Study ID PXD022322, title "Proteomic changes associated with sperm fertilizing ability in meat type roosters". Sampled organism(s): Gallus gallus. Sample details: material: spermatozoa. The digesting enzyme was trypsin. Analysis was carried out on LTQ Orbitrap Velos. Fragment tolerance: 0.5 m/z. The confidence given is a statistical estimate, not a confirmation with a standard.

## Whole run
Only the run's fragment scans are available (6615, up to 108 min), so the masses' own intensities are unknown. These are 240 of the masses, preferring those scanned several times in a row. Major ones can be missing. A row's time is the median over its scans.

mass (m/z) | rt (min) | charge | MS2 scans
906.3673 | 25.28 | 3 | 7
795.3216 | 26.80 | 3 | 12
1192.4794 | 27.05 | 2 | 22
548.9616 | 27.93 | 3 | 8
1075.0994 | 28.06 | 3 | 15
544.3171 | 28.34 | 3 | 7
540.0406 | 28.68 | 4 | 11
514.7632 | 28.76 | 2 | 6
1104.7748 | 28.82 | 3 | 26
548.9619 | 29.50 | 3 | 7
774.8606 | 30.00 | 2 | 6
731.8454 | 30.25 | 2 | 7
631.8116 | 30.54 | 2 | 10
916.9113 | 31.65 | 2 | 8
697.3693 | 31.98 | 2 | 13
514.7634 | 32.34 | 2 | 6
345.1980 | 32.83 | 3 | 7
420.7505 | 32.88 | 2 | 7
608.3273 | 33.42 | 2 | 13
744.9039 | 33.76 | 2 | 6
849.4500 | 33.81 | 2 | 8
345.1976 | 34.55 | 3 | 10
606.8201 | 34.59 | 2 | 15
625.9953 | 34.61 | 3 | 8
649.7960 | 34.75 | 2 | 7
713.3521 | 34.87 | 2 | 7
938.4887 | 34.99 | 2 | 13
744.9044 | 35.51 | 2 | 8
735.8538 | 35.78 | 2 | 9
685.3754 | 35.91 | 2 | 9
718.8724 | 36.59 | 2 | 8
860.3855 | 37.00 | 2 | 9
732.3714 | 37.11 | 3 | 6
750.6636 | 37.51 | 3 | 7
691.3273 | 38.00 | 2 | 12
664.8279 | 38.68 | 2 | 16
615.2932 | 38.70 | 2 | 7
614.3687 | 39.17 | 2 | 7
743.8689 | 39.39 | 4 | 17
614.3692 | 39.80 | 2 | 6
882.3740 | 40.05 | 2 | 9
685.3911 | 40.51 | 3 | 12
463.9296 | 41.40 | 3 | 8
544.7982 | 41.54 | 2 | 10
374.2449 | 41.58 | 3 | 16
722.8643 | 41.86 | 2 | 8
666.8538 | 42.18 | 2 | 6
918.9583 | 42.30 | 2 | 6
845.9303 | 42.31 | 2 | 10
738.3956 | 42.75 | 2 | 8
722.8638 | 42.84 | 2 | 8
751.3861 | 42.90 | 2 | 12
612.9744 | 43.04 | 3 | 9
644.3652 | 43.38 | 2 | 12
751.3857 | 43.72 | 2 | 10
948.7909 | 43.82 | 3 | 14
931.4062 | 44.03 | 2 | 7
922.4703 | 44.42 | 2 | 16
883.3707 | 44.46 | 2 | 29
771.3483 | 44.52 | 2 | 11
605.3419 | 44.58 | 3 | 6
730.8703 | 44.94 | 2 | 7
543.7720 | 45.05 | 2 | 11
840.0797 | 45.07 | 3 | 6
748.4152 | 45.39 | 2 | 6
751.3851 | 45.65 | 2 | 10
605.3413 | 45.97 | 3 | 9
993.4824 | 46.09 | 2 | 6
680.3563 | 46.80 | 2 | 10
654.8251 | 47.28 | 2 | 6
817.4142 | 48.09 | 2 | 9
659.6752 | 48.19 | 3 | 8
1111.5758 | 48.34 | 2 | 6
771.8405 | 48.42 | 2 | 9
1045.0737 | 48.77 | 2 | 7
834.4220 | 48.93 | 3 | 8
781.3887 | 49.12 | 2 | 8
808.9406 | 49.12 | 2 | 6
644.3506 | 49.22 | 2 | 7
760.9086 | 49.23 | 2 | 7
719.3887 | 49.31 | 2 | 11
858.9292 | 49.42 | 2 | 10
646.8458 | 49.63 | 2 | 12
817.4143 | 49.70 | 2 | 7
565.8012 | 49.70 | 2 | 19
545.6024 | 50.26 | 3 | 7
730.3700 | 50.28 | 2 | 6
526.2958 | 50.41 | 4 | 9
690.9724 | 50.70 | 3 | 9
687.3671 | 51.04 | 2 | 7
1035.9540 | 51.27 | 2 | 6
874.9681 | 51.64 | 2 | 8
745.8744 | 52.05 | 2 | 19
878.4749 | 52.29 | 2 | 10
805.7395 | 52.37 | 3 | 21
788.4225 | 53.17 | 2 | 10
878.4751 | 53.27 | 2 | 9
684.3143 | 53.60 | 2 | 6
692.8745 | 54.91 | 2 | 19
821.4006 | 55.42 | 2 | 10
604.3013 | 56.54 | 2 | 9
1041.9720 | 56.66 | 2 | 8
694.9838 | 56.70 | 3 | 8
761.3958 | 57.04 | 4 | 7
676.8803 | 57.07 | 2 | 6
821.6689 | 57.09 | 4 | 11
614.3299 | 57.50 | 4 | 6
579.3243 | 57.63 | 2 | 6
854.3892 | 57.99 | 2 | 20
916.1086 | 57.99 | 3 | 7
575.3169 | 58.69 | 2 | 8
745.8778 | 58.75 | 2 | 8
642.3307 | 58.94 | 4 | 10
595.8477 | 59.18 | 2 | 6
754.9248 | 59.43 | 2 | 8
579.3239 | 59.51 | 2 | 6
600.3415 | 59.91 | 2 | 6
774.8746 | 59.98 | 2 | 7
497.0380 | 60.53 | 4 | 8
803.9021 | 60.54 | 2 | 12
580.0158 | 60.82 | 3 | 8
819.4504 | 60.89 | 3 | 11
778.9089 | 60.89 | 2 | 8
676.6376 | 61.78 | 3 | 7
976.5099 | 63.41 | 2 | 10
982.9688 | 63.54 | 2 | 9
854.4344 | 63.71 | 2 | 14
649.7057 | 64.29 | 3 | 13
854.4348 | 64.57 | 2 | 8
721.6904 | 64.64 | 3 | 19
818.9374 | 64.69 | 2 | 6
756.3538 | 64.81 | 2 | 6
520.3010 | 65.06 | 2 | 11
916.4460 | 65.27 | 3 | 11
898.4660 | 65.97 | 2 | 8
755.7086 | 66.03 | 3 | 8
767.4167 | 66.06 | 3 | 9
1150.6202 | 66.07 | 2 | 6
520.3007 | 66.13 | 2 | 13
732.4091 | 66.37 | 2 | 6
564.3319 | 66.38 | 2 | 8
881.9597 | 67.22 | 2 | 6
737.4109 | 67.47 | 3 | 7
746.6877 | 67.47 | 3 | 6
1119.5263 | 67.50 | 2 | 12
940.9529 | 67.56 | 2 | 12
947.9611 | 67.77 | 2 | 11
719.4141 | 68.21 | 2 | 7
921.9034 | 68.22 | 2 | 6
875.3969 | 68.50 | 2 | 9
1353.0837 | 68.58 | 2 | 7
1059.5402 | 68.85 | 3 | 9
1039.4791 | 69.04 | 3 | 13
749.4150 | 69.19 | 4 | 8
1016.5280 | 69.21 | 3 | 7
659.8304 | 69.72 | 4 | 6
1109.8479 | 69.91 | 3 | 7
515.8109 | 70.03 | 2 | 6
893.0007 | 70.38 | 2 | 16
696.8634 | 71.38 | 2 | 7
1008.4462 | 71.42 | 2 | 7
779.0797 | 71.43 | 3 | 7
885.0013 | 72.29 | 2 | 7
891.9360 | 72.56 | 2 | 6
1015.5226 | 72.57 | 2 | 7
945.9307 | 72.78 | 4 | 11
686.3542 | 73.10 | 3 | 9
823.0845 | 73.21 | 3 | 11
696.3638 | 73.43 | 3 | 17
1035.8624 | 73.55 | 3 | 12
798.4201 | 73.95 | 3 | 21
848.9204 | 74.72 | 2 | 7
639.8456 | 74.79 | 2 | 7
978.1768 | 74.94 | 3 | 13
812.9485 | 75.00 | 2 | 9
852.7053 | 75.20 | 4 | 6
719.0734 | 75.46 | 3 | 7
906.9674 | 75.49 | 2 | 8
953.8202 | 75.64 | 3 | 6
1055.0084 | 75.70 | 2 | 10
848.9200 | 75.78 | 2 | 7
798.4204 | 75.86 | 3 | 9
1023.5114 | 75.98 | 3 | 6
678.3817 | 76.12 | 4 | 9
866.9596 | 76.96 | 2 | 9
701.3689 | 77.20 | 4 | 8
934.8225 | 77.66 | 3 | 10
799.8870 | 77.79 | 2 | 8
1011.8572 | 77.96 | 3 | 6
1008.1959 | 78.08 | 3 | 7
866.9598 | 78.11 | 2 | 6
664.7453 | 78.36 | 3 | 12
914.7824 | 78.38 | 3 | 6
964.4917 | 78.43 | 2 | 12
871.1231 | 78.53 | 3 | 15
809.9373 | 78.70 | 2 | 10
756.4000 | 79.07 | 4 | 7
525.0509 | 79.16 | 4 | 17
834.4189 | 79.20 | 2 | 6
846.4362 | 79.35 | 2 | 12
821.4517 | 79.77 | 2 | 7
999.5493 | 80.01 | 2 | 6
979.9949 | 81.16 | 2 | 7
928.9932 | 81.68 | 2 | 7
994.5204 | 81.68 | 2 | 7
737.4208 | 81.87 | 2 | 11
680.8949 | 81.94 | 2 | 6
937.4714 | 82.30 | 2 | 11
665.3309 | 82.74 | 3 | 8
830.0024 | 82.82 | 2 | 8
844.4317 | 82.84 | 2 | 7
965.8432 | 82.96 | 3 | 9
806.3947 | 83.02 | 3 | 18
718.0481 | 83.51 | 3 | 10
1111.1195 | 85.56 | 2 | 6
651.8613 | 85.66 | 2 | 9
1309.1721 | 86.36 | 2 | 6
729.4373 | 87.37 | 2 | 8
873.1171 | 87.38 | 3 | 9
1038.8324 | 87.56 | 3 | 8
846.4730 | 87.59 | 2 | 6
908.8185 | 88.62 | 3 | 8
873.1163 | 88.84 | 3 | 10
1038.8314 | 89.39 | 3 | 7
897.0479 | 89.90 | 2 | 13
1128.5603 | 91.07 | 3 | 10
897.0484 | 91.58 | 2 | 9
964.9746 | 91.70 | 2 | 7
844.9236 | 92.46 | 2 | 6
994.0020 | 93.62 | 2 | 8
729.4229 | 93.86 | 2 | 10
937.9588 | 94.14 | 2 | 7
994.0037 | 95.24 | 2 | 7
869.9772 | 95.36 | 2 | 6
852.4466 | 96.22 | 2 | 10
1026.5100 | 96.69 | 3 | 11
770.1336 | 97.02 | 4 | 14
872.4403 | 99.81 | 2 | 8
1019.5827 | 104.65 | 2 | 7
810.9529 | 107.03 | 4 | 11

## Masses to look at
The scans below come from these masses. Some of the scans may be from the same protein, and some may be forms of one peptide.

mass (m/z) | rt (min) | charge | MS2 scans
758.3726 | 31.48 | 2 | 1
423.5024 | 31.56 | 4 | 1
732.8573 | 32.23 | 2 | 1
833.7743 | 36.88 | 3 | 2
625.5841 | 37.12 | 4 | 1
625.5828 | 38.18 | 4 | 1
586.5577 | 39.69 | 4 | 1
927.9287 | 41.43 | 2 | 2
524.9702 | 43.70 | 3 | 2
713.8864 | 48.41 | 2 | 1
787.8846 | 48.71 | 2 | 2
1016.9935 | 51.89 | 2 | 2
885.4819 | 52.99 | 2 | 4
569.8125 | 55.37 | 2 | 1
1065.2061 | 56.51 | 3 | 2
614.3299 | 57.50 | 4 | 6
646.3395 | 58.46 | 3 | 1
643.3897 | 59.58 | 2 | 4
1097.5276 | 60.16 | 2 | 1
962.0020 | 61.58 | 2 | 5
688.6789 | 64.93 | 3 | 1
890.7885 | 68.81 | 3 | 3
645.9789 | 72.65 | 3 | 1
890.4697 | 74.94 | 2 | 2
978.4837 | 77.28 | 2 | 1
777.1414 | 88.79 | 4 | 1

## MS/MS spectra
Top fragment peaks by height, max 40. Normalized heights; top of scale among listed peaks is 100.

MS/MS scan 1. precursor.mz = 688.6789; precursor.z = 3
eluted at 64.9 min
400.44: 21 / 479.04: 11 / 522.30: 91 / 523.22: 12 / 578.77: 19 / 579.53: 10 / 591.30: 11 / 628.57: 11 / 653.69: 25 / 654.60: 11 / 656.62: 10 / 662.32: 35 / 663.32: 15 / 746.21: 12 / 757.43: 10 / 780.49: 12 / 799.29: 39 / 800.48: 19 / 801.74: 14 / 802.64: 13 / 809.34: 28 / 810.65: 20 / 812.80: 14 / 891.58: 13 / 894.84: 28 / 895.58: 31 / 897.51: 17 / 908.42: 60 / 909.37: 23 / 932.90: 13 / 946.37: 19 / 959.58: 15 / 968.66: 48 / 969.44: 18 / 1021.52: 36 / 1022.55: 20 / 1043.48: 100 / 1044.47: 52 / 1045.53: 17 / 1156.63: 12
Matched peaks: y4 (591.30), y5 +A (662.32), y6 +H (799.29), y6^2 (400.44), y7 +F (946.37), y8 +P (1043.48), y8^2 (522.30), y9 +L (1156.63), y9^2 (578.77), y10^2 +V (628.57), y12^2 +EE (757.43), y15^2 +FFQ (968.66), b6 (809.34), b7 +V (908.42), b8 +L (1021.52), b13^2 (801.74), y14^2 or b14^2 (894.84), b15^2 or y15-H2O^2 (959.58), y6 13C (800.48), b7 13C (909.37), b8 13C (1022.55), y8 13C (1044.47)
Match: KFFQEEVLPFHAEWEK (confidence 99%)
Protein: Long-chain specific acyl-CoA dehydrogenase, mitochondrial (RCJMB04_19o8, Q5ZJ93)

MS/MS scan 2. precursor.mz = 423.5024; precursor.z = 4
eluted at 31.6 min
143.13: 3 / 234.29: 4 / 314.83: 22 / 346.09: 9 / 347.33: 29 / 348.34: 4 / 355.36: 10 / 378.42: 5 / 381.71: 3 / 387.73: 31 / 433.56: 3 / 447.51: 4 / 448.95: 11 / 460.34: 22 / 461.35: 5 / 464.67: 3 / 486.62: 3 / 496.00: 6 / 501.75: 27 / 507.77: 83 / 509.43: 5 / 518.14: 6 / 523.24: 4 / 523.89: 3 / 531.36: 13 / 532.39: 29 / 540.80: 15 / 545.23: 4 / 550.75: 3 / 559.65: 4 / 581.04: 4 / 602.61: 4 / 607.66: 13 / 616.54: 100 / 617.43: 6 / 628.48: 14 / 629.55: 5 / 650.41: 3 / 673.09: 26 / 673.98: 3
Matched peaks: y2 +SK (234.29), y3 +I (347.33), y4 +L (460.34), y5 +A (531.36), y6 +P (628.48), y6^2 (314.83), y14^3 (507.77), y15^3 +V (540.80), b6 (650.41), b10^2 (532.39), b10^3 (355.36), b11^2 +P (581.04), b11^3 (387.73), b12^2 +A (616.54), b13^2 +L (673.09), b12-H2O^2 (607.66), a2 (143.13), y4 13C (461.35), y6 13C (629.55)
Match: AVEHVNKTIAPALISK (confidence 99%)
Protein: Alpha-enolase (ENO1, P51913)

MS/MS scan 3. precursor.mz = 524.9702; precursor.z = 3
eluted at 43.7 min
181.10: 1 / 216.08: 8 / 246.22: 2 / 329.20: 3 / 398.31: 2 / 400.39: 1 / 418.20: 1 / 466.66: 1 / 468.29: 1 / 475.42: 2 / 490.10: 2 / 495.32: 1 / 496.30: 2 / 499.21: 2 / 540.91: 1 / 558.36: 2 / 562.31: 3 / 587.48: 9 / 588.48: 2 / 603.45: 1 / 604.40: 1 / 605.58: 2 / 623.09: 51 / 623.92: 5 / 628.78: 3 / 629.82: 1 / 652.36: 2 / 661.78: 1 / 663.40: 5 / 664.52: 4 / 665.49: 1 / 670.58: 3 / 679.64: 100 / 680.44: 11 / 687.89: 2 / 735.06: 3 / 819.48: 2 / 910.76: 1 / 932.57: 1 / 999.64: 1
Matched peaks: y2 +VK (246.22), y5 +SND (562.31), y6 +T (663.40), y8 +GV (819.48), y9 +L (932.57), y11^2 +LK (587.48), y12^2 +A (623.09), y13^2 +I (679.64), b2 +SQ (216.08), b3 +I (329.20), y13-H2O^2 (670.58)
Match: SQIALKLGVTSNDVK (confidence 99%)
Protein: Malate dehydrogenase, cytoplasmic (MDH1, Q5ZME2)

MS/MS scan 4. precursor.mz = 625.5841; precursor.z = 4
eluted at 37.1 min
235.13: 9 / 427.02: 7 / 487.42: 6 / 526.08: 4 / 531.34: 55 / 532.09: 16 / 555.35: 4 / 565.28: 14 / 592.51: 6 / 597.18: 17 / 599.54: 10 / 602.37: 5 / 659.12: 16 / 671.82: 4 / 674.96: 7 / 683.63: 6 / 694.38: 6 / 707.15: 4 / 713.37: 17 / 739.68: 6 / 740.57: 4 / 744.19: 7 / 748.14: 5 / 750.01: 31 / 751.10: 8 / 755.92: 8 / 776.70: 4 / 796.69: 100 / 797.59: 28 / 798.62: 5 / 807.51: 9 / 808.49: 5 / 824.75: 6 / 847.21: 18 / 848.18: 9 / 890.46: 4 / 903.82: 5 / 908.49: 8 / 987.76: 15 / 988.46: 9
Matched peaks: y4 (487.42), y5 +D (602.37), y7^2 +LH (427.02), y9^2 +QE (555.35), y11^2 +QK (683.63), y12^2 +E (748.14), y13^2 +P (796.69), y13^3 (531.34), y14^2 +T (847.21), y14^3 (565.28), y15^2 +L (903.82), y17^2 +PA (987.76), y17^3 (659.12), y18^3 +Y (713.37), b2 +PH (235.13), b6 (694.38), b7 +L (807.51), b8 +T (908.49), y19-H2O^3 (750.01), b8-H2O (890.46), b9-NH3 (988.46), b7 13C (808.49)
Match: PHQYPALTPEQKQELHDIAKR (confidence 99%)
Protein: Fructose-bisphosphate aldolase (ALDOA, A0A8V0X091)

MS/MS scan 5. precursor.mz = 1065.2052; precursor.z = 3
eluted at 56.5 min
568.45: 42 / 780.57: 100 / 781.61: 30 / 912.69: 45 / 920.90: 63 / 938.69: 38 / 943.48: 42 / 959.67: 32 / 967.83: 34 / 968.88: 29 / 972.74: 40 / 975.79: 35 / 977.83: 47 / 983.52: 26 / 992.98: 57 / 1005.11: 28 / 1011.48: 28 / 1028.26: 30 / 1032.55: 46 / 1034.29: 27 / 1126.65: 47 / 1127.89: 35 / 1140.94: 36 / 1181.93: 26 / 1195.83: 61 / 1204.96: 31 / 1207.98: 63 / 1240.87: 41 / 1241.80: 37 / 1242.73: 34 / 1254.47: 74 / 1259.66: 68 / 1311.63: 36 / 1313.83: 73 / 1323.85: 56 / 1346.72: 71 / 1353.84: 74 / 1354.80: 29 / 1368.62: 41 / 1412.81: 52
Matched peaks: y5 (568.45), y7 +PD (780.57), y8 +Y (943.48), y11 +STQ (1259.66), y12 +S (1346.72), y16^2 (920.90), y17^2 +I (977.83), y18^2 +I (1034.29), y20^2 +NV (1140.94), y21^2 +K (1204.96), y22^2 +V (1254.47), y23^2 +D (1311.63), y24^2 +N (1368.62), y26^3 +TS (975.79), b12 (1240.87), b13 +I (1353.84), b22^2 (1207.98), b24^2 +PD (1313.83), b19^2 or b10-NH3 (1011.48), y7 13C (781.61), b12 13C (1241.80), b13 13C (1354.80)
Match: LGVTSNDVKNVIIWGNHSSTQYPDVNHAK (confidence 99%)
Protein: Malate dehydrogenase, cytoplasmic (MDH1, Q5ZME2)

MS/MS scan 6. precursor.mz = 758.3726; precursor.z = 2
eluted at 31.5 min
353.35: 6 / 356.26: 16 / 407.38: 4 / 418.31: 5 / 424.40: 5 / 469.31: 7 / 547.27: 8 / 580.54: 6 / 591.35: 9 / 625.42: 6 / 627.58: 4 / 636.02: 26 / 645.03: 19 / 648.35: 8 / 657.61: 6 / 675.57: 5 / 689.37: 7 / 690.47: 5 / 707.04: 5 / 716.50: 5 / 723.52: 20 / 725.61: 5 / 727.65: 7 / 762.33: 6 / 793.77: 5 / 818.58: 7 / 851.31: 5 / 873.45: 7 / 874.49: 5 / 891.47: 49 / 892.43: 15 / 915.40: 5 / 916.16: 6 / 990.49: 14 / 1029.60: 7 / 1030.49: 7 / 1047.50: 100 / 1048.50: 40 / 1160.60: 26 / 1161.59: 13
Matched peaks: y3 +ENR (418.31), y4 +E (547.27), y5 +T (648.35), y6 +N (762.33), y7 +E (891.47), y8 +V (990.49), y9 +G (1047.50), y10 +I (1160.60), y11^2 +Q (645.03), b3 +LNQ (356.26), b4 +I (469.31), b6 +GV (625.42), y7-H2O (873.45), y9-H2O (1029.60), y9-NH3 (1030.49), y11-H2O^2 (636.02), y7 13C (892.43), y9 13C (1048.50), y10 13C (1161.59)
Match: LNQIGVENTEENR (confidence 99%)
Protein: a variant or close relative of Fructose-bisphosphate aldolase (ALDOA, A0A8V0X091)

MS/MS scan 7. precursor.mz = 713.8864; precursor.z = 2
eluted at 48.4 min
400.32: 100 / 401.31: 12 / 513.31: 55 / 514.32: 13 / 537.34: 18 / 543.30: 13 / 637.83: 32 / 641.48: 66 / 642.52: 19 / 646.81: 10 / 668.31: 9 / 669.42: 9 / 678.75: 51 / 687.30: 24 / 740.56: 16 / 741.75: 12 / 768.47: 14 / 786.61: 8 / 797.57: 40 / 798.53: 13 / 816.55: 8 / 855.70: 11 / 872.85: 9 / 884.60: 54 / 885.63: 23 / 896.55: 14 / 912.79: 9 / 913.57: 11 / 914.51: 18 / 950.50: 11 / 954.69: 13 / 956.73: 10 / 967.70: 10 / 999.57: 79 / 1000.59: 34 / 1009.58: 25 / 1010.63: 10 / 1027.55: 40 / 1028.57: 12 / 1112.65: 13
Matched peaks: y3 +PQR (400.32), y4 +L (513.31), y5 +Q (641.48), y6 +V (740.56), y7 +G (797.57), y8 +S (884.60), y9 +D (999.57), y10 +I (1112.65), b6 (543.30), b8 +SG (687.30), b10 +VQ (914.51), b11 +L (1027.55), b8-H2O (669.42), b9-H2O (768.47), b10-H2O (896.55), b11-H2O (1009.58), y3 13C (401.31), y4 13C (514.32), y5 13C (642.52), y7 13C (798.53), y8 13C (885.63), y9 13C (1000.59), b11-H2O 13C (1010.63), b11 13C (1028.57)
Match: LGGSIDSGVQLPQR (confidence 99%)
Protein: ADAM metallopeptidase domain 32 (ADAM32, A0A8V0YW20)

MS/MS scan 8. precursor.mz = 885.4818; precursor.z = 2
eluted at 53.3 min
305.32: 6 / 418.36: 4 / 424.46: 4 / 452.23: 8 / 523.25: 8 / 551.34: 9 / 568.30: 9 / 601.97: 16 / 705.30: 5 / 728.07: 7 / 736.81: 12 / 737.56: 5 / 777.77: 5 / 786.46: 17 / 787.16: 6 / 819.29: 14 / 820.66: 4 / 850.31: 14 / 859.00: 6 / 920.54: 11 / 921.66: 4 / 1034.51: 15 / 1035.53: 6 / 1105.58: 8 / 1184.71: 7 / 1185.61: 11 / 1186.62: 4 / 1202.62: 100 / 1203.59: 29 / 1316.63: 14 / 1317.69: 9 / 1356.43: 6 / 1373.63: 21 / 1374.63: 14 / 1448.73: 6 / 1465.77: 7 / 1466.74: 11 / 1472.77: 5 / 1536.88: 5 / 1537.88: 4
Matched peaks: y3 +ASK (305.32), y4 +I (418.36), y6 +C[Propionamide]L (705.30), y7 +N (819.29), y8 +T (920.54), y9 +N (1034.51), y10 +A (1105.58), y11 +P (1202.62), y11^2 (601.97), y12 +N (1316.63), y13 +G (1373.63), y14 +V (1472.77), y14^2 (736.81), y15^2 +V (786.46), b6 (568.30), b9 +PAN (850.31), b14 (1465.77), b15 +A (1536.88), y11-H2O (1184.71), y11-NH3 (1185.61), b6-NH3 (551.34), b14-NH3 (1448.73), y8 13C (921.66), y9 13C (1035.53), y11-NH3 13C (1186.62), y11 13C (1203.59), y12 13C (1317.69), y13 13C (1374.63), b15 13C (1537.88)
Match: VVVVGNPANTNC[Propionamide]LIASK (confidence 75%) or other (confidence 25%)
Protein: Malate dehydrogenase, cytoplasmic (MDH1, Q5ZME2), if the peptide is right

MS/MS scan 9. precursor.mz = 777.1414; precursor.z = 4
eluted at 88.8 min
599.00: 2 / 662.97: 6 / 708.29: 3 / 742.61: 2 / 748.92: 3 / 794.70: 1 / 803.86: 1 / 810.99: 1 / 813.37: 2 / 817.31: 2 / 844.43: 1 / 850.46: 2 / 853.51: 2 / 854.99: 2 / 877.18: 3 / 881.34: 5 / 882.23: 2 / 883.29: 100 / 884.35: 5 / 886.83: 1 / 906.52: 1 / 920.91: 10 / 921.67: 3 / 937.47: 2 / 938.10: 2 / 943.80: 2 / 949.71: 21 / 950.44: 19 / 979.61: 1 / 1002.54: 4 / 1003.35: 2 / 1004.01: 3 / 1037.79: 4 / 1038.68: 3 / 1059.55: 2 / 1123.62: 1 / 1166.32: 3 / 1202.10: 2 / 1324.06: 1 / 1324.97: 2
Matched peaks: y9 (1002.54), y11^2 +HG (599.00), y19^2 (1037.79), y22^2 +SGL (1166.32), y26^3 (920.91), y27^3 +S (949.71), y9 13C (1003.35)
Match: VC[Carbamidomethyl]SLPFASGLAELGAHWIHGPSEGNPVFR (confidence 99%)
Protein: Peroxisomal N(1)-acetyl-spermine/spermidine oxidase (PAOX, A0A8V0ZQU7)

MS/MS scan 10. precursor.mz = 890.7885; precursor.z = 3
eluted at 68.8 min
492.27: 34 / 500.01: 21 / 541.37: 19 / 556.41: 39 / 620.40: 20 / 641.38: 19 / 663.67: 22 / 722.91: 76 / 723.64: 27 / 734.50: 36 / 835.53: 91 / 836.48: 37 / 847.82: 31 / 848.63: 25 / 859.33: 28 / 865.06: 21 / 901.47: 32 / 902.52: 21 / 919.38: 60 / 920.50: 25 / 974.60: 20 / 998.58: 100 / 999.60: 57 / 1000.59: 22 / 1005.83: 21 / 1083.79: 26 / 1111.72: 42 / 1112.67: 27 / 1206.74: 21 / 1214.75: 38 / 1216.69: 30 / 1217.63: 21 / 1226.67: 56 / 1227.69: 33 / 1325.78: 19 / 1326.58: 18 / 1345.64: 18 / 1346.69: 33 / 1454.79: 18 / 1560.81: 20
Matched peaks: y4 (492.27), y5 +K (620.40), y6 +N (734.50), y7 +T (835.53), y8 +Y (998.58), y9 +L (1111.72), y9^2 (556.41), y10 +D (1226.67), y11 +V (1325.78), y11^2 (663.67), y12 +E (1454.79), y19^2 (1083.79), y21^2 +FD (1214.75), y22^3 +I (847.82), b8 (919.38), b11 +PTV (1216.69), b12 +E (1345.64), b13^2 +V (722.91), b8-H2O (901.47), y8^2 or b9-H2O^2 (500.01), y7 13C (836.48), b8-H2O 13C (902.52), b8 13C (920.50), y8 13C (999.60), y9 13C (1112.67), b11 13C (1217.63), y10 13C (1227.69), y11 13C (1326.58)
Match: EIFDSRGNPTVEVDLYTNKGLFR (confidence 99%)
Protein: Alpha-enolase (ENO1, P51913)

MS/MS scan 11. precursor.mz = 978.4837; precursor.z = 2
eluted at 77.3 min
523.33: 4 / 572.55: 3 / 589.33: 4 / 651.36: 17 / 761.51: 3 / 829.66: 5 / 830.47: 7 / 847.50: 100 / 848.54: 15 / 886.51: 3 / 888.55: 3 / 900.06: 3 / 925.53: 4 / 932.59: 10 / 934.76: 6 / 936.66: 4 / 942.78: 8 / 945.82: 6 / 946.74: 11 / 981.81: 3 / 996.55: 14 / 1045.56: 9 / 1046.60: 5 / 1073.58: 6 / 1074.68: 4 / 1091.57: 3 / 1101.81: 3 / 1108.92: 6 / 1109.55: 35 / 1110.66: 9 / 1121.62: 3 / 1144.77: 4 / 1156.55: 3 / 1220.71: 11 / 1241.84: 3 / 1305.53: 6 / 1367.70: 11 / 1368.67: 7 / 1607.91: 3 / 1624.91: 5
Matched peaks: y4 (523.33), y6 +GA (651.36), y8 +PV (847.50), y10 +IL (1073.58), y11 +M[Oxidation] (1220.71), y12 +F (1367.70), y14 +QE (1624.91), y15^2 +M[Oxidation] (886.51), b5 (589.33), b8 +FM[Oxidation]I (996.55), b9 +L (1109.55), y8-NH3 (830.47), y14-NH3 (1607.91), b9-H2O (1091.57), y8 13C (848.54), y10 13C (1074.68), b9 13C (1110.66), y12 13C (1368.67)
Match: LAM[Oxidation]QEFM[Oxidation]ILPVGADNFK (confidence 99%)
Protein: a variant or close relative of Alpha-enolase (ENO1, P51913)

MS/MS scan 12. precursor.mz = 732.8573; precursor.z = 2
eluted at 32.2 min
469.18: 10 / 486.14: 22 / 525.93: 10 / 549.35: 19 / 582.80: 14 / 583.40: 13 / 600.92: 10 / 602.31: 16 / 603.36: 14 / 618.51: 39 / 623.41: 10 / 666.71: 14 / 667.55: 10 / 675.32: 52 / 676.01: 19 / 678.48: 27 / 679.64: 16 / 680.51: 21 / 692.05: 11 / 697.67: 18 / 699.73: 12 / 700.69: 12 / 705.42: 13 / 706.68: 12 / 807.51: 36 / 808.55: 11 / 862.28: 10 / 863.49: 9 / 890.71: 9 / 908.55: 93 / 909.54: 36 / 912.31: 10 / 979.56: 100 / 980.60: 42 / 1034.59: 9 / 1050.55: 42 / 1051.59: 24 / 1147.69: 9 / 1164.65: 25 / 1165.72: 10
Matched peaks: y4 (549.35), y5 +E (678.48), y6 +E (807.51), y7 +T (908.55), y8 +A (979.56), y9 +A (1050.55), y9^2 (525.93), y10 +N (1164.65), y10^2 (582.80), y11^2 +A (618.51), y12^2 +N (675.32), b5 (486.14), b5-NH3 (469.18), y6 13C (808.55), y7 13C (909.54), y8 13C (980.60), y9 13C (1051.59), y10 13C (1165.72)
Match: DNANAATEEFVKR (confidence 99%)
Protein: Fructose-bisphosphate aldolase (ALDOC, A0A8V1AIR0)

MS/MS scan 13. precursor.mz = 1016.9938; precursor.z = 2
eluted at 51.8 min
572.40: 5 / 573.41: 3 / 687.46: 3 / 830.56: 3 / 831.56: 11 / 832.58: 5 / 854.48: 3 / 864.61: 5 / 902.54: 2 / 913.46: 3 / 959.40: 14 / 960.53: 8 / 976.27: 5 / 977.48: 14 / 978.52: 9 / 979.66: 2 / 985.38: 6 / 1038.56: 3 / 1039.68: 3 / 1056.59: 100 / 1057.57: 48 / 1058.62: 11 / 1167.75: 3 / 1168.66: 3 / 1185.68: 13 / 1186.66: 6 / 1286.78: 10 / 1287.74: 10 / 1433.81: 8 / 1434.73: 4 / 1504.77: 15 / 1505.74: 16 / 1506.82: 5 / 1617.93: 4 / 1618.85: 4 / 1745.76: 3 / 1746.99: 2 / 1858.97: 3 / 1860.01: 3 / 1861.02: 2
Matched peaks: y6 (687.46), y8 +GS (831.56), y9 +A (902.54), y11 +PG (1056.59), y12 +E (1185.68), y13 +T (1286.78), y14 +M[Oxidation] (1433.81), y15 +A (1504.77), y16 +I (1617.93), b9 (977.48), y11-H2O (1038.56), y12-H2O (1167.75), y12-NH3 (1168.66), y18-H2O^2 (864.61), b8-H2O (830.56), b9-H2O (959.40), y8 13C (832.58), b9 13C (978.52), y11 13C (1057.57), y12 13C (1186.66), y14 13C (1434.73), y15 13C (1505.74), y16 13C (1618.85)
Match: C[Propionamide]IGAIAM[Oxidation]TEPGAGSDLQGVR (confidence 70%) or other (confidence 30%)
Protein: Long-chain specific acyl-CoA dehydrogenase, mitochondrial (RCJMB04_19o8, Q5ZJ93), if the peptide is right

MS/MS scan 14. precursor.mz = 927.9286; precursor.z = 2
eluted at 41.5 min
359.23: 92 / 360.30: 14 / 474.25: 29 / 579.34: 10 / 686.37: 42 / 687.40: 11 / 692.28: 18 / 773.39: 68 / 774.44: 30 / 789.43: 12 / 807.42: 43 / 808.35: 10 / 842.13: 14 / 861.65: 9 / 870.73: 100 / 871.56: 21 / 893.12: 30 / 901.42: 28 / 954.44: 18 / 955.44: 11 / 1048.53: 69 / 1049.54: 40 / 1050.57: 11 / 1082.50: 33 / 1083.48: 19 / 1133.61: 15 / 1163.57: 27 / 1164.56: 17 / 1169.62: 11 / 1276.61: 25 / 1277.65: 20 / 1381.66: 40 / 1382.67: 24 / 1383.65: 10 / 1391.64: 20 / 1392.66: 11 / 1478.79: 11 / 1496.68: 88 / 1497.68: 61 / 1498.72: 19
Matched peaks: y3 +PSR (359.23), y4 +D (474.25), y6 +PD (686.37), y7 +S (773.39), y8 +K (901.42), y9 +F (1048.53), y10 +D (1163.57), y11 +L (1276.61), y12 +D (1391.64), y14^2 +KY (842.13), y15^2 +G (870.73), b5 (579.34), b6 +L (692.28), b7 +D (807.42), b8 +F (954.44), b9 +K (1082.50), b10 +S (1169.62), b12 +PD (1381.66), b13 +D (1496.68), y15-H2O^2 (861.65), b7-H2O (789.43), y3 13C (360.30), y6 13C (687.40), y7 13C (774.44), b7 13C (808.35), b8 13C (955.44), y9 13C (1049.54), b9 13C (1083.48), y10 13C (1164.56), y11 13C (1277.65), b12 13C (1382.67), y12 13C (1392.66), b13 13C (1497.68)
Match: DGKYDLDFKSPDDPSR (confidence 99%)
Protein: Alpha-enolase (ENO1, P51913) (or a close relative)

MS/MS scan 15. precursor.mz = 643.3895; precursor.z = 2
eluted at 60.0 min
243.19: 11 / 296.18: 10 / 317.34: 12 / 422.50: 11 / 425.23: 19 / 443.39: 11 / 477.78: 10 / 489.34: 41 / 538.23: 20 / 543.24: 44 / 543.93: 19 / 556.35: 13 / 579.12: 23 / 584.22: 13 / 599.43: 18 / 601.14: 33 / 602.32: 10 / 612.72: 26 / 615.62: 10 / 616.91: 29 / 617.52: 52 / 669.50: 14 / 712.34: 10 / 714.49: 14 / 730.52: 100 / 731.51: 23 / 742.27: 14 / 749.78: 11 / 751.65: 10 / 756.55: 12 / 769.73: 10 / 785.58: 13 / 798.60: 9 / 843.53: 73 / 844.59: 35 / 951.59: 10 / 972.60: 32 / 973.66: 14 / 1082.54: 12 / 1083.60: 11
Matched peaks: y3 +IGK (317.34), y5 +TA (489.34), y6 +K (617.52), y7 +L (730.52), y8 +L (843.53), y8^2 (422.50), y9 +E (972.60), y10^2 +L (543.24), y11^2 +A (579.12), b4 (443.39), b5 +L (556.35), b6 +L (669.50), b10 (1082.54), y6-H2O (599.43), b3-H2O (296.18), b4-H2O (425.23), b5-H2O (538.23), b9-H2O (951.59), y7 13C (731.51), y8 13C (844.59), y9 13C (973.66)
Match: EALELLKTAIGK (confidence 99%)
Protein: Alpha-enolase (ENO1, P51913)

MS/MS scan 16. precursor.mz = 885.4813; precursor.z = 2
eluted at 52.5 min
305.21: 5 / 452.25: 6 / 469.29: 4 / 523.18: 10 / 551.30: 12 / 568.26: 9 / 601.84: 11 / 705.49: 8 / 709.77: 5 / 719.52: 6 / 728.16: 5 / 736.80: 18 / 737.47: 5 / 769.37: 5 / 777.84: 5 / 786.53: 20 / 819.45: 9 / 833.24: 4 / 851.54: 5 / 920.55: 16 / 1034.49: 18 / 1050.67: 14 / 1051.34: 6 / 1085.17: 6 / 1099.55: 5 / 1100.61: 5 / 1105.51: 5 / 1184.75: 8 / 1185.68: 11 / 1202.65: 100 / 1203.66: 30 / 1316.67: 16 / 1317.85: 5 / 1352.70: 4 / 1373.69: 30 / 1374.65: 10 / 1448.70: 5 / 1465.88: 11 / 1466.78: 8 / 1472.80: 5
Matched peaks: y3 +ASK (305.21), y6 +C[Propionamide]LI (705.49), y7 +N (819.45), y8 +T (920.55), y9 +N (1034.49), y10 +A (1105.51), y11 +P (1202.65), y11^2 (601.84), y12 +N (1316.67), y13 +G (1373.69), y14 +V (1472.80), y14^2 (736.80), y15^2 +V (786.53), b6 (568.26), b13 (1352.70), b14 +I (1465.88), y11-H2O (1184.75), y11-NH3 (1185.68), b6-NH3 (551.30), b8-NH3 (719.52), b14-NH3 (1448.70), y11 13C (1203.66), y12 13C (1317.85), y13 13C (1374.65), b14 13C (1466.78)
Match: VVVVGNPANTNC[Propionamide]LIASK (confidence 70%) or other (confidence 30%)
Protein: Malate dehydrogenase, cytoplasmic (MDH1, Q5ZME2), if the peptide is right

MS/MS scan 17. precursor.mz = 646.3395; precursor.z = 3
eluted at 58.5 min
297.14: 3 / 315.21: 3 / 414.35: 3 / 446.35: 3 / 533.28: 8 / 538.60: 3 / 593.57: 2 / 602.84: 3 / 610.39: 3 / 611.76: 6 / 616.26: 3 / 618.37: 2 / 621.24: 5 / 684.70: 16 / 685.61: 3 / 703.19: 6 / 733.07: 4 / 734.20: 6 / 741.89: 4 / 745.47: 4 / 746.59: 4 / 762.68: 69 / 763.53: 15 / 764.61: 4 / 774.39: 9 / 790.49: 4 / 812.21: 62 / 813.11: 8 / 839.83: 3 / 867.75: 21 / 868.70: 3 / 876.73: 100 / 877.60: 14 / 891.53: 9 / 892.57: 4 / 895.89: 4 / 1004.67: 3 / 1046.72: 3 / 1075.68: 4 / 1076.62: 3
Matched peaks: y4 (533.28), y7 +KDD (891.53), y8 +I (1004.67), y9 +A (1075.68), y9^2 (538.60), y10^2 +E (602.84), y11^2 +Y (684.70), y12^2 +V (734.20), y13^2 +G (762.68), y14^2 +V (812.21), y15^2 +E (876.73), b3 +GKE (315.21), b4 +V (414.35), b10 (1046.72), b13^2 +KDD (703.19), y6-H2O (745.47), y15-H2O^2 (867.75), b3-H2O (297.14), y7 13C (892.57), y9 13C (1076.62)
Match: GKEVGVYEAIKDDSWLK (confidence 99%)
Protein: Malate dehydrogenase, cytoplasmic (MDH1, Q5ZME2)

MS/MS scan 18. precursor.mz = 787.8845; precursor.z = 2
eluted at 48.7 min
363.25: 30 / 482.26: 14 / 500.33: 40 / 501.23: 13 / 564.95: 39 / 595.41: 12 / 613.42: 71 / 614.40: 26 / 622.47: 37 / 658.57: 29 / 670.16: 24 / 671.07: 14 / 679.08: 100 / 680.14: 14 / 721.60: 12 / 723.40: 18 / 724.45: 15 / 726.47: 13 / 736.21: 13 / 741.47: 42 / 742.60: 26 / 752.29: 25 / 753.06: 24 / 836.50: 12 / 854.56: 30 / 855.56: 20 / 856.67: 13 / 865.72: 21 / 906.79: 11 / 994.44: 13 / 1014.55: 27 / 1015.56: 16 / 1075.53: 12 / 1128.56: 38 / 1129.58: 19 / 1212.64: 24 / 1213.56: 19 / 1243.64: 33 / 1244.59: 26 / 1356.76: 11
Matched peaks: y3 +SEK (363.25), y4 +H (500.33), y5 +L (613.42), y6 +Q (741.47), y7 +L (854.56), y8 +C[Carbamidomethyl] (1014.55), y9 +N (1128.56), y9^2 (564.95), y10 +D (1243.64), y10^2 (622.47), y11 +L (1356.76), y11^2 (679.08), b9 (1075.53), b10 +H (1212.64), y4-H2O (482.26), y5-H2O (595.41), y6-H2O (723.40), y7-H2O (836.50), y4 13C (501.23), y5 13C (614.40), y6 13C (742.60), y7 13C (855.56), y8 13C (1015.56), y9 13C (1129.58), b10 13C (1213.56), y10 13C (1244.59)
Match: AFLDNC[Carbamidomethyl]LQLHSEK (confidence 99%)
Protein: Long-chain specific acyl-CoA dehydrogenase, mitochondrial (RCJMB04_19o8, Q5ZJ93)

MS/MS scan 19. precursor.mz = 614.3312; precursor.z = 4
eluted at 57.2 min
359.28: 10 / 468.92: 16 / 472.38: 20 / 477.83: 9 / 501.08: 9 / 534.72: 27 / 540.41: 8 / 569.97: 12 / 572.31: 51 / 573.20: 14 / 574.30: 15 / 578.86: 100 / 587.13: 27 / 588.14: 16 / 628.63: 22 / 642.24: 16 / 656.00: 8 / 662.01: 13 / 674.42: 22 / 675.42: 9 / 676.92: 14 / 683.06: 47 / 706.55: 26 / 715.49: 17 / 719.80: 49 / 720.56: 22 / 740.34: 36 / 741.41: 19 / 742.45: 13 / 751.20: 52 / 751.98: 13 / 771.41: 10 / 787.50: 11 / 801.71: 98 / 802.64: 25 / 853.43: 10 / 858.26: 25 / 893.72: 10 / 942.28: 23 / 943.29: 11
Matched peaks: y3 +ALR (359.28), y4 +I (472.38), y6 +SD (674.42), y7 +L (787.50), y10^2 +KKE (587.13), y12^2 +EQ (715.49), y13^2 +A (751.20), y14^2 +T (801.71), y15^2 +L (858.26), y16^2 +A (893.72), y17^2 +P (942.28), y18^3 +Y (683.06), b4 (572.31), b6 +PA (740.34), b7 +L (853.43), b8^2 +T (477.83), b4 13C (573.20), y6 13C (675.42), b6 13C (741.41)
Match: [Acetyl]-THQYPALTAEQKKELSDIALR (confidence 99%)
Protein: a variant or close relative of Fructose-bisphosphate aldolase (ALDOA, A0A8V0X091)

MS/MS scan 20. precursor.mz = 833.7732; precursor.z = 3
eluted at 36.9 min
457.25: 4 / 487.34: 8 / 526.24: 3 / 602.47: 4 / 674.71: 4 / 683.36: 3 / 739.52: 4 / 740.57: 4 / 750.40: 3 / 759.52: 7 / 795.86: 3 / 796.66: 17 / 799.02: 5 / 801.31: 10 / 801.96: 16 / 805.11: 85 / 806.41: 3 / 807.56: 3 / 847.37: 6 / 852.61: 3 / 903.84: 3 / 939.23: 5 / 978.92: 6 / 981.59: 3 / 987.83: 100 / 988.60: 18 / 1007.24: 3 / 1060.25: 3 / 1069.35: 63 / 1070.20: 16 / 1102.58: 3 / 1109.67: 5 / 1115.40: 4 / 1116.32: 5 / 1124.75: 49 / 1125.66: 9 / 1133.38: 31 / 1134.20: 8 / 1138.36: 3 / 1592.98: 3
Same neutral mass as scan 4, in a different charge state and at about the same time. Shared peaks include scan 4's y4, y5, y11^2, y13^2, y15^2 and y17^2.
Matched peaks: y4 (487.34), y5 +D (602.47), y6 +H (739.52), y7 +L (852.61), y8 +E (981.59), y9 +Q (1109.67), y11^2 +QK (683.36), y13^2 +PE (796.66), y15^2 +LT (903.84), y16^2 +A (939.23), y17^2 +P (987.83), y18^2 +Y (1069.35), y19^2 +Q (1133.38), b4 (526.24), b17^2 (1007.24), y18-H2O^2 (1060.25)
Match: PHQYPALTPEQKQELHDIAKR (confidence 99%)
Protein: Fructose-bisphosphate aldolase (ALDOA, A0A8V0X091)

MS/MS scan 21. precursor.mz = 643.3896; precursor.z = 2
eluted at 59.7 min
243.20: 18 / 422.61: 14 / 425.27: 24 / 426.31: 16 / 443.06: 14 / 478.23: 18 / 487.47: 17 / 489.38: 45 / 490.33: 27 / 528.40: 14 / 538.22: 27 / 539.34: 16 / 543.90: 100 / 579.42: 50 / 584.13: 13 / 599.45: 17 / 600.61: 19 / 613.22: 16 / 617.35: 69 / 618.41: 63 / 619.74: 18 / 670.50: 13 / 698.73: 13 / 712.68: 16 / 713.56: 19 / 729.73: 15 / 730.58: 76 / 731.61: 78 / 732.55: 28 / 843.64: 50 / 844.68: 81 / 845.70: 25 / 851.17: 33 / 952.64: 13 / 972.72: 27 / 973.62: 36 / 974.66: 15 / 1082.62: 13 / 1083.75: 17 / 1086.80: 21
Same precursor as scan 15 and at about the same time. Shared peaks include scan 15's b10, y5, y6, y7, y8, y8^2 and y9.
Matched peaks: y5 (489.38), y6 +K (617.35), y7 +L (730.58), y8 +L (843.64), y8^2 (422.61), y9 +E (972.72), b10 (1082.62), y6-H2O (599.45), y7-NH3 (713.56), b4-H2O (425.27), b9-NH3 (952.64), a5 (528.40)
Match: EALELLKTAIGK (confidence 99%)
Protein: Alpha-enolase (ENO1, P51913)

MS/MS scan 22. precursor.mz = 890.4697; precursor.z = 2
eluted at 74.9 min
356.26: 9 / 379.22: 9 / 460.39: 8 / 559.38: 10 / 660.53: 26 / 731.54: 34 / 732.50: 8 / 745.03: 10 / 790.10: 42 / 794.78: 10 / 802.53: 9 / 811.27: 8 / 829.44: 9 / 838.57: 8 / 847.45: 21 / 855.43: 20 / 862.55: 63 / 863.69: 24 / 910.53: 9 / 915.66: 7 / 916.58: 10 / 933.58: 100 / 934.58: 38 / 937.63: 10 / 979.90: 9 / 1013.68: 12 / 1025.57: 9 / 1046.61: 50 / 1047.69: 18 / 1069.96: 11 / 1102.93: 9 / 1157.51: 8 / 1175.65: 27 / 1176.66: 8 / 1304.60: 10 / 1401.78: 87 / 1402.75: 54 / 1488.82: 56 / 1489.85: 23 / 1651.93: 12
Matched peaks: y4 (460.39), y5 +V (559.38), y6 +T (660.53), y7 +A (731.54), y8 +M (862.55), y9 +A (933.58), y10 +I (1046.61), y11 +E (1175.65), y12 +E (1304.60), y13 +P (1401.78), y14 +S (1488.82), y14^2 (745.03), y15 +Y (1651.93), b3 +KYS (379.22), b7 (847.45), y9-H2O (915.66), y9-NH3 (916.58), y11-H2O (1157.51), b7-H2O (829.44), y7 13C (732.50), y8 13C (863.69), y9 13C (934.58), y10 13C (1047.69), y11 13C (1176.66), y13 13C (1402.75), y14 13C (1489.85)
Match: KYSPEEIAMATVTALR (confidence 99%)
Protein: Fructose-bisphosphate aldolase (ALDOA, A0A8V0X091)

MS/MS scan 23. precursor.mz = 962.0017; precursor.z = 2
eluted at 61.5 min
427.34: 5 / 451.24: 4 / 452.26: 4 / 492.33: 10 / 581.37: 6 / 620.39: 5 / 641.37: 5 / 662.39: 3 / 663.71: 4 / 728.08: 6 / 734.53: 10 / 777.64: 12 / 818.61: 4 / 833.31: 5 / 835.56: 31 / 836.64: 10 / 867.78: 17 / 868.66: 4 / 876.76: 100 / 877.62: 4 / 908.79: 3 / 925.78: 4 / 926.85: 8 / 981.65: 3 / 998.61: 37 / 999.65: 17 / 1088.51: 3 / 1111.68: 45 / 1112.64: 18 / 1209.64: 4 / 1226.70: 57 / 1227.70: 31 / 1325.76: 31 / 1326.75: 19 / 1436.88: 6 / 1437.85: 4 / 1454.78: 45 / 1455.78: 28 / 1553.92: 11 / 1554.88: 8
Compared with scan 10, the neutral mass is about 747.35 Da lighter. Shared peaks include that scan's y6, y7, y8, y9, y10, y11, y11^2 and y12.
Matched peaks: y4 (492.33), y5 +K (620.39), y6 +N (734.53), y7 +T (835.56), y8 +Y (998.61), y9 +L (1111.68), y10 +D (1226.70), y11 +V (1325.76), y11^2 (663.71), y12 +E (1454.78), y12^2 (728.08), y13 +V (1553.92), y13^2 (777.64), y15^2 +PT (876.76), b10 (1088.51), y7-NH3 (818.61), y8-NH3 (981.65), y10-NH3 (1209.64), y12-H2O (1436.88), y15-H2O^2 (867.78), b5-H2O (451.24), b6-NH3 (581.37), y7 13C (836.64), y8 13C (999.65), y9 13C (1112.64), y10 13C (1227.70), y11 13C (1326.75), y12 13C (1455.78), y13 13C (1554.88)
Match: GNPTVEVDLYTNKGLFR (confidence 99%)
Protein: Alpha-enolase (ENO1, P51913)

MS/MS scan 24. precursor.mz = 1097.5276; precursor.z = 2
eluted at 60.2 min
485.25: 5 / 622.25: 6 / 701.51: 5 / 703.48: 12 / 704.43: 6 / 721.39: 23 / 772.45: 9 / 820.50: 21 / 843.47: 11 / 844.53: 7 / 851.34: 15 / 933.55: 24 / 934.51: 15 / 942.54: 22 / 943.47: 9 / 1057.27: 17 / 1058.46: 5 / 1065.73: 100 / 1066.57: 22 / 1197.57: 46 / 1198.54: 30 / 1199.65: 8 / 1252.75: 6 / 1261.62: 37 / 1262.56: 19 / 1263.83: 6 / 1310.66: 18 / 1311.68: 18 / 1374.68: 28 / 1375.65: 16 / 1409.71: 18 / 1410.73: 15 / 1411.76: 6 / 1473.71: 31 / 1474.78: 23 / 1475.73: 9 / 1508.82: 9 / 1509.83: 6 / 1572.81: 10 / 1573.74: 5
Matched peaks: y3 +FYR (485.25), y5 +SE (701.51), y6 +A (772.45), y7 +A (843.47), y8 +V (942.54), y11 +GM[Oxidation]D (1261.62), y12 +I (1374.68), y13 +V (1473.71), y14 +V (1572.81), b6 (622.25), b7 +V (721.39), b8 +V (820.50), b9 +I (933.55), b12 +GM[Oxidation]D (1252.75), b7-H2O (703.48), y7 13C (844.53), b9 13C (934.51), y8 13C (943.47), y11 13C (1262.56), y12 13C (1375.65), y13 13C (1474.78), y14 13C (1573.74)
Match: AGYSDKVVIGM[Oxidation]DVAASEFYR (confidence 99%)
Protein: Alpha-enolase (ENO1, P51913)

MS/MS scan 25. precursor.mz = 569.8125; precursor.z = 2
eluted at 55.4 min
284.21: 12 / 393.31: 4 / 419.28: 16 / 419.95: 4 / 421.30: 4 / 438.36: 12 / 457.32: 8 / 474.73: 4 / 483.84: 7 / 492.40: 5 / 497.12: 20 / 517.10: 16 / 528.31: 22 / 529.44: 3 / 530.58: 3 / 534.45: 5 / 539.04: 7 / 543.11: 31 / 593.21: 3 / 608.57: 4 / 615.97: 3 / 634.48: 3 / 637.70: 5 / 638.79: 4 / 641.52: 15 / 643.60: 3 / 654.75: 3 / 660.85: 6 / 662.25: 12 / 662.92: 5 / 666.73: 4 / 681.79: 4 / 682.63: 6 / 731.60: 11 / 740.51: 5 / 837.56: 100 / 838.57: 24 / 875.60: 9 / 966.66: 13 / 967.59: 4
Matched peaks: y3 +FYK (457.32), y4 +A (528.31), y5 +I (641.52), y6 +V (740.51), y7 +P (837.56), y7^2 (419.28), y8 +E (966.66), y8^2 (483.84), y9^2 +T (534.45), b3-H2O (284.21), y4 13C (529.44), y7 13C (838.57), y8 13C (967.59)
Match: ATEPVIAFYK (confidence 99%)
Protein: Adenylate kinase isoenzyme 1 (AK1, P05081)

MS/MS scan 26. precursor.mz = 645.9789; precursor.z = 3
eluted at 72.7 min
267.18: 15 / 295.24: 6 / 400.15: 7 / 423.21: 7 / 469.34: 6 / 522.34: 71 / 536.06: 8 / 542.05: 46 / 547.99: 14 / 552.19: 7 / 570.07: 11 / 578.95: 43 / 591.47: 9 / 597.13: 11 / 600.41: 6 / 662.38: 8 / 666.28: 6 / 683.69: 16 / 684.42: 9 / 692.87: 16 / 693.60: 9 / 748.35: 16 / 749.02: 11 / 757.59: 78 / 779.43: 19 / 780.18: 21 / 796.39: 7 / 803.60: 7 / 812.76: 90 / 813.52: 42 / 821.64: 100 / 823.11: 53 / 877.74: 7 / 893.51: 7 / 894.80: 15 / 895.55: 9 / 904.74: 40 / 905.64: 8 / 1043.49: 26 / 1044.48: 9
Compared with scan 1, this peptide measures about 128.10 Da lighter. The peaks in common include that scan's y4, y5, y6^2, y8, y8^2, y9^2 and y12^2. Shifted by that mass: that scan's b7 to 780.18 (b6 here), b8 to 893.51 (b7 here).
Matched peaks: y4 (591.47), y5 +A (662.38), y6^2 +H (400.15), y8 +PF (1043.49), y8^2 (522.34), y9^2 +L (578.95), y11^2 +EV (692.87), y12^2 +E (757.59), y13^2 +Q (821.64), y13^3 (547.99), y14^2 +F (894.80), y14^3 (597.13), b2 +FF (295.24), b3 +Q (423.21), b4 +E (552.19), b6 +EV (780.18), b7 +L (893.51), y12-H2O^2 (748.35), a2 (267.18), y8 13C (1044.48)
Match: FFQEEVLPFHAEWEK (confidence 99%)
Protein: Long-chain specific acyl-CoA dehydrogenase, mitochondrial (RCJMB04_19o8, Q5ZJ93)

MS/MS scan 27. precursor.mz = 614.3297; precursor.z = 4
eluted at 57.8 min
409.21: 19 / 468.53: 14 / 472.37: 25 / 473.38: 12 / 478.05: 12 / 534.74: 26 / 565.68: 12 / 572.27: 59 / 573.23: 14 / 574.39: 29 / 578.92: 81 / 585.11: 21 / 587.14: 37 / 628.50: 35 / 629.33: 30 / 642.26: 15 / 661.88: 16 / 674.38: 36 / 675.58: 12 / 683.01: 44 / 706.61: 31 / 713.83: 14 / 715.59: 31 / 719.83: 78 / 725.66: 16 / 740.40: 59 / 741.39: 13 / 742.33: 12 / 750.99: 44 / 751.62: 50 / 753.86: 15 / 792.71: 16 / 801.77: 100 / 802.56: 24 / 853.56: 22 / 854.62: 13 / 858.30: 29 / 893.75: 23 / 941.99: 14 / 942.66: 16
The same precursor as scan 19. The peaks in common include that scan's y10^2, y12^2, y13^2, y14^2, y15^2, y16^2, y17^2 and y18^3.
Matched peaks: y4 (472.37), y6 +SD (674.38), y10^2 (587.14), y12^2 +EQ (715.59), y13^2 +A (750.99), y14^2 +T (801.77), y15^2 +L (858.30), y16^2 +A (893.75), y17^2 +P (941.99), y17^3 (628.50), y18^3 +Y (683.01), b3 +[Acetyl]-THQ (409.21), b4 +Y (572.27), b6 +PA (740.40), b7 +L (853.56), b8^2 +T (478.05), b4 13C (573.23), b6 13C (741.39), b7 13C (854.62)
Match: [Acetyl]-THQYPALTAEQKKELSDIALR (confidence 99%)
Protein: a variant or close relative of Fructose-bisphosphate aldolase (ALDOA, A0A8V0X091)

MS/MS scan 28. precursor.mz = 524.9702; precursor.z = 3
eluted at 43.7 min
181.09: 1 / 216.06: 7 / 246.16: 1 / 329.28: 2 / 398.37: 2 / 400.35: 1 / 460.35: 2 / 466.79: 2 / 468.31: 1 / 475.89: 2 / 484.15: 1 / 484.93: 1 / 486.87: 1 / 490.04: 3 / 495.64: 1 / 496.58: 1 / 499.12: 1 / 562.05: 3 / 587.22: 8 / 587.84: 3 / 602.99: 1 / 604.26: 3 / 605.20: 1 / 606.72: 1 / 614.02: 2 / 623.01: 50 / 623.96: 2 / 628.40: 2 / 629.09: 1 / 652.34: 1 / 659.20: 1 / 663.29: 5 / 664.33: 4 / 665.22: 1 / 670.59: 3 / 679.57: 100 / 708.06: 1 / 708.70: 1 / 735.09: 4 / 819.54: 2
Same precursor as scan 3 and at about the same time. The peaks in common include that scan's b2, b3, y6, y8, y11^2, y12^2 and y13^2.
Matched peaks: y6 (663.29), y8 +GV (819.54), y9^2 +L (466.79), y11^2 +LK (587.22), y12^2 +A (623.01), y13^2 +I (679.57), b2 +SQ (216.06), b3 +I (329.28), y13-H2O^2 (670.59)
Match: SQIALKLGVTSNDVK (confidence 99%)
Protein: Malate dehydrogenase, cytoplasmic (MDH1, Q5ZME2)

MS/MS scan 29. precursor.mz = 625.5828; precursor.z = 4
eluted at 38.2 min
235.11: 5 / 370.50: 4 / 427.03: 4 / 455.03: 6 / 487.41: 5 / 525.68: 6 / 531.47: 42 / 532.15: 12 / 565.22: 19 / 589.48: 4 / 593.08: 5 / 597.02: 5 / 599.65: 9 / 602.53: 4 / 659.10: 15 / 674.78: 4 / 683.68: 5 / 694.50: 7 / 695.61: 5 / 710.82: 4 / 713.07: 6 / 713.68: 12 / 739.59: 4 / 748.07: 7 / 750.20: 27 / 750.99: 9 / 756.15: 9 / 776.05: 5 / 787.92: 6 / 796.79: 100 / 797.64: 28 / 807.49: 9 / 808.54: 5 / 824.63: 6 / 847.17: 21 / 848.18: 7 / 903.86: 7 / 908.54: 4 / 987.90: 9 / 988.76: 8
The same neutral mass as scan 20, in a different charge state. The peaks in common include that scan's y4, y5, y11^2, y13^2 and y17^2.
Matched peaks: y4 (487.41), y5 +D (602.53), y11^2 (683.68), y12^2 +E (748.07), y13^2 +P (796.79), y13^3 (531.47), y14^2 +T (847.17), y14^3 (565.22), y17^2 +PAL (987.90), y17^3 (659.10), y19^3 +QY (756.15), b2 +PH (235.11), b6 (694.50), b7 +L (807.49), b8 +T (908.54), b14^2 (824.63), b7 13C (808.54)
Match: PHQYPALTPEQKQELHDIAKR (confidence 99%)
Protein: Fructose-bisphosphate aldolase (ALDOA, A0A8V0X091)

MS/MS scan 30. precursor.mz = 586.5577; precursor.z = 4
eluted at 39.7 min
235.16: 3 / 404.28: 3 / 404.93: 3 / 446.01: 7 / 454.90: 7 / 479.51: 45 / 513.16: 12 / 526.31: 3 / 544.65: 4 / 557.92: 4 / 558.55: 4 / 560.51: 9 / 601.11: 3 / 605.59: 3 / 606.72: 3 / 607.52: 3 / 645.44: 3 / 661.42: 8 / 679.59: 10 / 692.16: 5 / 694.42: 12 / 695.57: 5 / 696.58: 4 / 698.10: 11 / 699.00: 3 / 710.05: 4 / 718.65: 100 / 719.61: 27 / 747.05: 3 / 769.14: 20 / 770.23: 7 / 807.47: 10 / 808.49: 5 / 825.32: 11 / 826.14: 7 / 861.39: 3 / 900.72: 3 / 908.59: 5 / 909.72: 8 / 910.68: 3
Relative to scan 20, the neutral mass is about 156.10 Da lighter. Shared peaks include scan 20's b4. Moved by the same mass, divided by the ion's charge: that scan's y13^2 to 718.65 (y12^2 here), y17^2 to 909.72 (y16^2 here).
Matched peaks: y12^2 (718.65), y12^3 (479.51), y13^2 +T (769.14), y13^3 (513.16), y16^2 +PAL (909.72), b2 +PH (235.16), b4 +QY (526.31), b6 +PA (694.42), b7 +L (807.47), b8 +T (908.59), b8^2 (454.90), y6-NH3 (679.59), y18-H2O^3 or y18-NH3^3 (698.10), y7 or y14^2 (825.32), b6 13C (695.57)
Match: PHQYPALTPEQKQELHDIAK (confidence 99%)
Protein: Fructose-bisphosphate aldolase (ALDOA, A0A8V0X091)

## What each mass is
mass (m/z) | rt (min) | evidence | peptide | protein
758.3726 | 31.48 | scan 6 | LNQIGVENTEENR | a variant or close relative of ALDOA
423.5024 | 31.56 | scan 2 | AVEHVNKTIAPALISK | ENO1
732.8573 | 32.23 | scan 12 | DNANAATEEFVKR | ALDOC
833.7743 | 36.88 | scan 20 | PHQYPALTPEQKQELHDIAKR | ALDOA
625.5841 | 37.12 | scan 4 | PHQYPALTPEQKQELHDIAKR | ALDOA
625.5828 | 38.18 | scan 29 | PHQYPALTPEQKQELHDIAKR | ALDOA
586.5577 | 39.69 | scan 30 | PHQYPALTPEQKQELHDIAK | ALDOA
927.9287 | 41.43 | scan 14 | DGKYDLDFKSPDDPSR | ENO1 (or a close relative)
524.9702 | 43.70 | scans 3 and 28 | SQIALKLGVTSNDVK | MDH1
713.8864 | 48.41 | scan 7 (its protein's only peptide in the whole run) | LGGSIDSGVQLPQR | ADAM32 (rests on one peptide)
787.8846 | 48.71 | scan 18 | AFLDNC[Carbamidomethyl]LQLHSEK | Long-chain specific acyl-CoA dehydrogenase, mitochondrial (Q5ZJ93)
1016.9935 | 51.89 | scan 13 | C[Propionamide]IGAIAM[Oxidation]TEPGAGSDLQGVR (uncertain) | Long-chain specific acyl-CoA dehydrogenase, mitochondrial (Q5ZJ93), if the peptide is right
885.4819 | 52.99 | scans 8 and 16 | VVVVGNPANTNC[Propionamide]LIASK (uncertain) | MDH1, if the peptide is right
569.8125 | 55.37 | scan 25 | ATEPVIAFYK | AK1
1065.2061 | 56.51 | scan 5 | LGVTSNDVKNVIIWGNHSSTQYPDVNHAK | MDH1
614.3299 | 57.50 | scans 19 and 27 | [Acetyl]-THQYPALTAEQKKELSDIALR | a variant or close relative of ALDOA
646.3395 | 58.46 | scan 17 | GKEVGVYEAIKDDSWLK | MDH1
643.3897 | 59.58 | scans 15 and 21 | EALELLKTAIGK | ENO1
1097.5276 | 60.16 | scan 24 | AGYSDKVVIGM[Oxidation]DVAASEFYR | ENO1
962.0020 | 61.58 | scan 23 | GNPTVEVDLYTNKGLFR | ENO1
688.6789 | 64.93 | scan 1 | KFFQEEVLPFHAEWEK | Long-chain specific acyl-CoA dehydrogenase, mitochondrial (Q5ZJ93)
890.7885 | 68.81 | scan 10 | EIFDSRGNPTVEVDLYTNKGLFR | ENO1
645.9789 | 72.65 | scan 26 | FFQEEVLPFHAEWEK | Long-chain specific acyl-CoA dehydrogenase, mitochondrial (Q5ZJ93)
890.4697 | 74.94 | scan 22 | KYSPEEIAMATVTALR | ALDOA
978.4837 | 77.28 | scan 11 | LAM[Oxidation]QEFM[Oxidation]ILPVGADNFK | a variant or close relative of ENO1
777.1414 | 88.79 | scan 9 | VC[Carbamidomethyl]SLPFASGLAELGAHWIHGPSEGNPVFR | PAOX

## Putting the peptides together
- Scans 1, 18 and 26: 3 peptides of Long-chain specific acyl-CoA dehydrogenase, mitochondrial (RCJMB04_19o8, Q5ZJ93). These scans cover residues 67-82 and 347-359 of its 431 residues. Scan 13 may belong here too.
- Scans 2, 10, 11, 14, 15, 21, 23 and 24: 7 peptides of Alpha-enolase (ENO1, P51913) or of its close relatives.
- Scans 3, 5, 17 and 28: 3 peptides of Malate dehydrogenase, cytoplasmic (MDH1, Q5ZME2). These scans cover residues 165-199 and 204-220 of its 334 residues. Scans 8 and 16 may belong here too.
- Scans 4, 6, 19, 20, 22, 27, 29 and 30: 5 peptides of Fructose-bisphosphate aldolase (ALDOA, A0A8V0X091) or of its close relatives.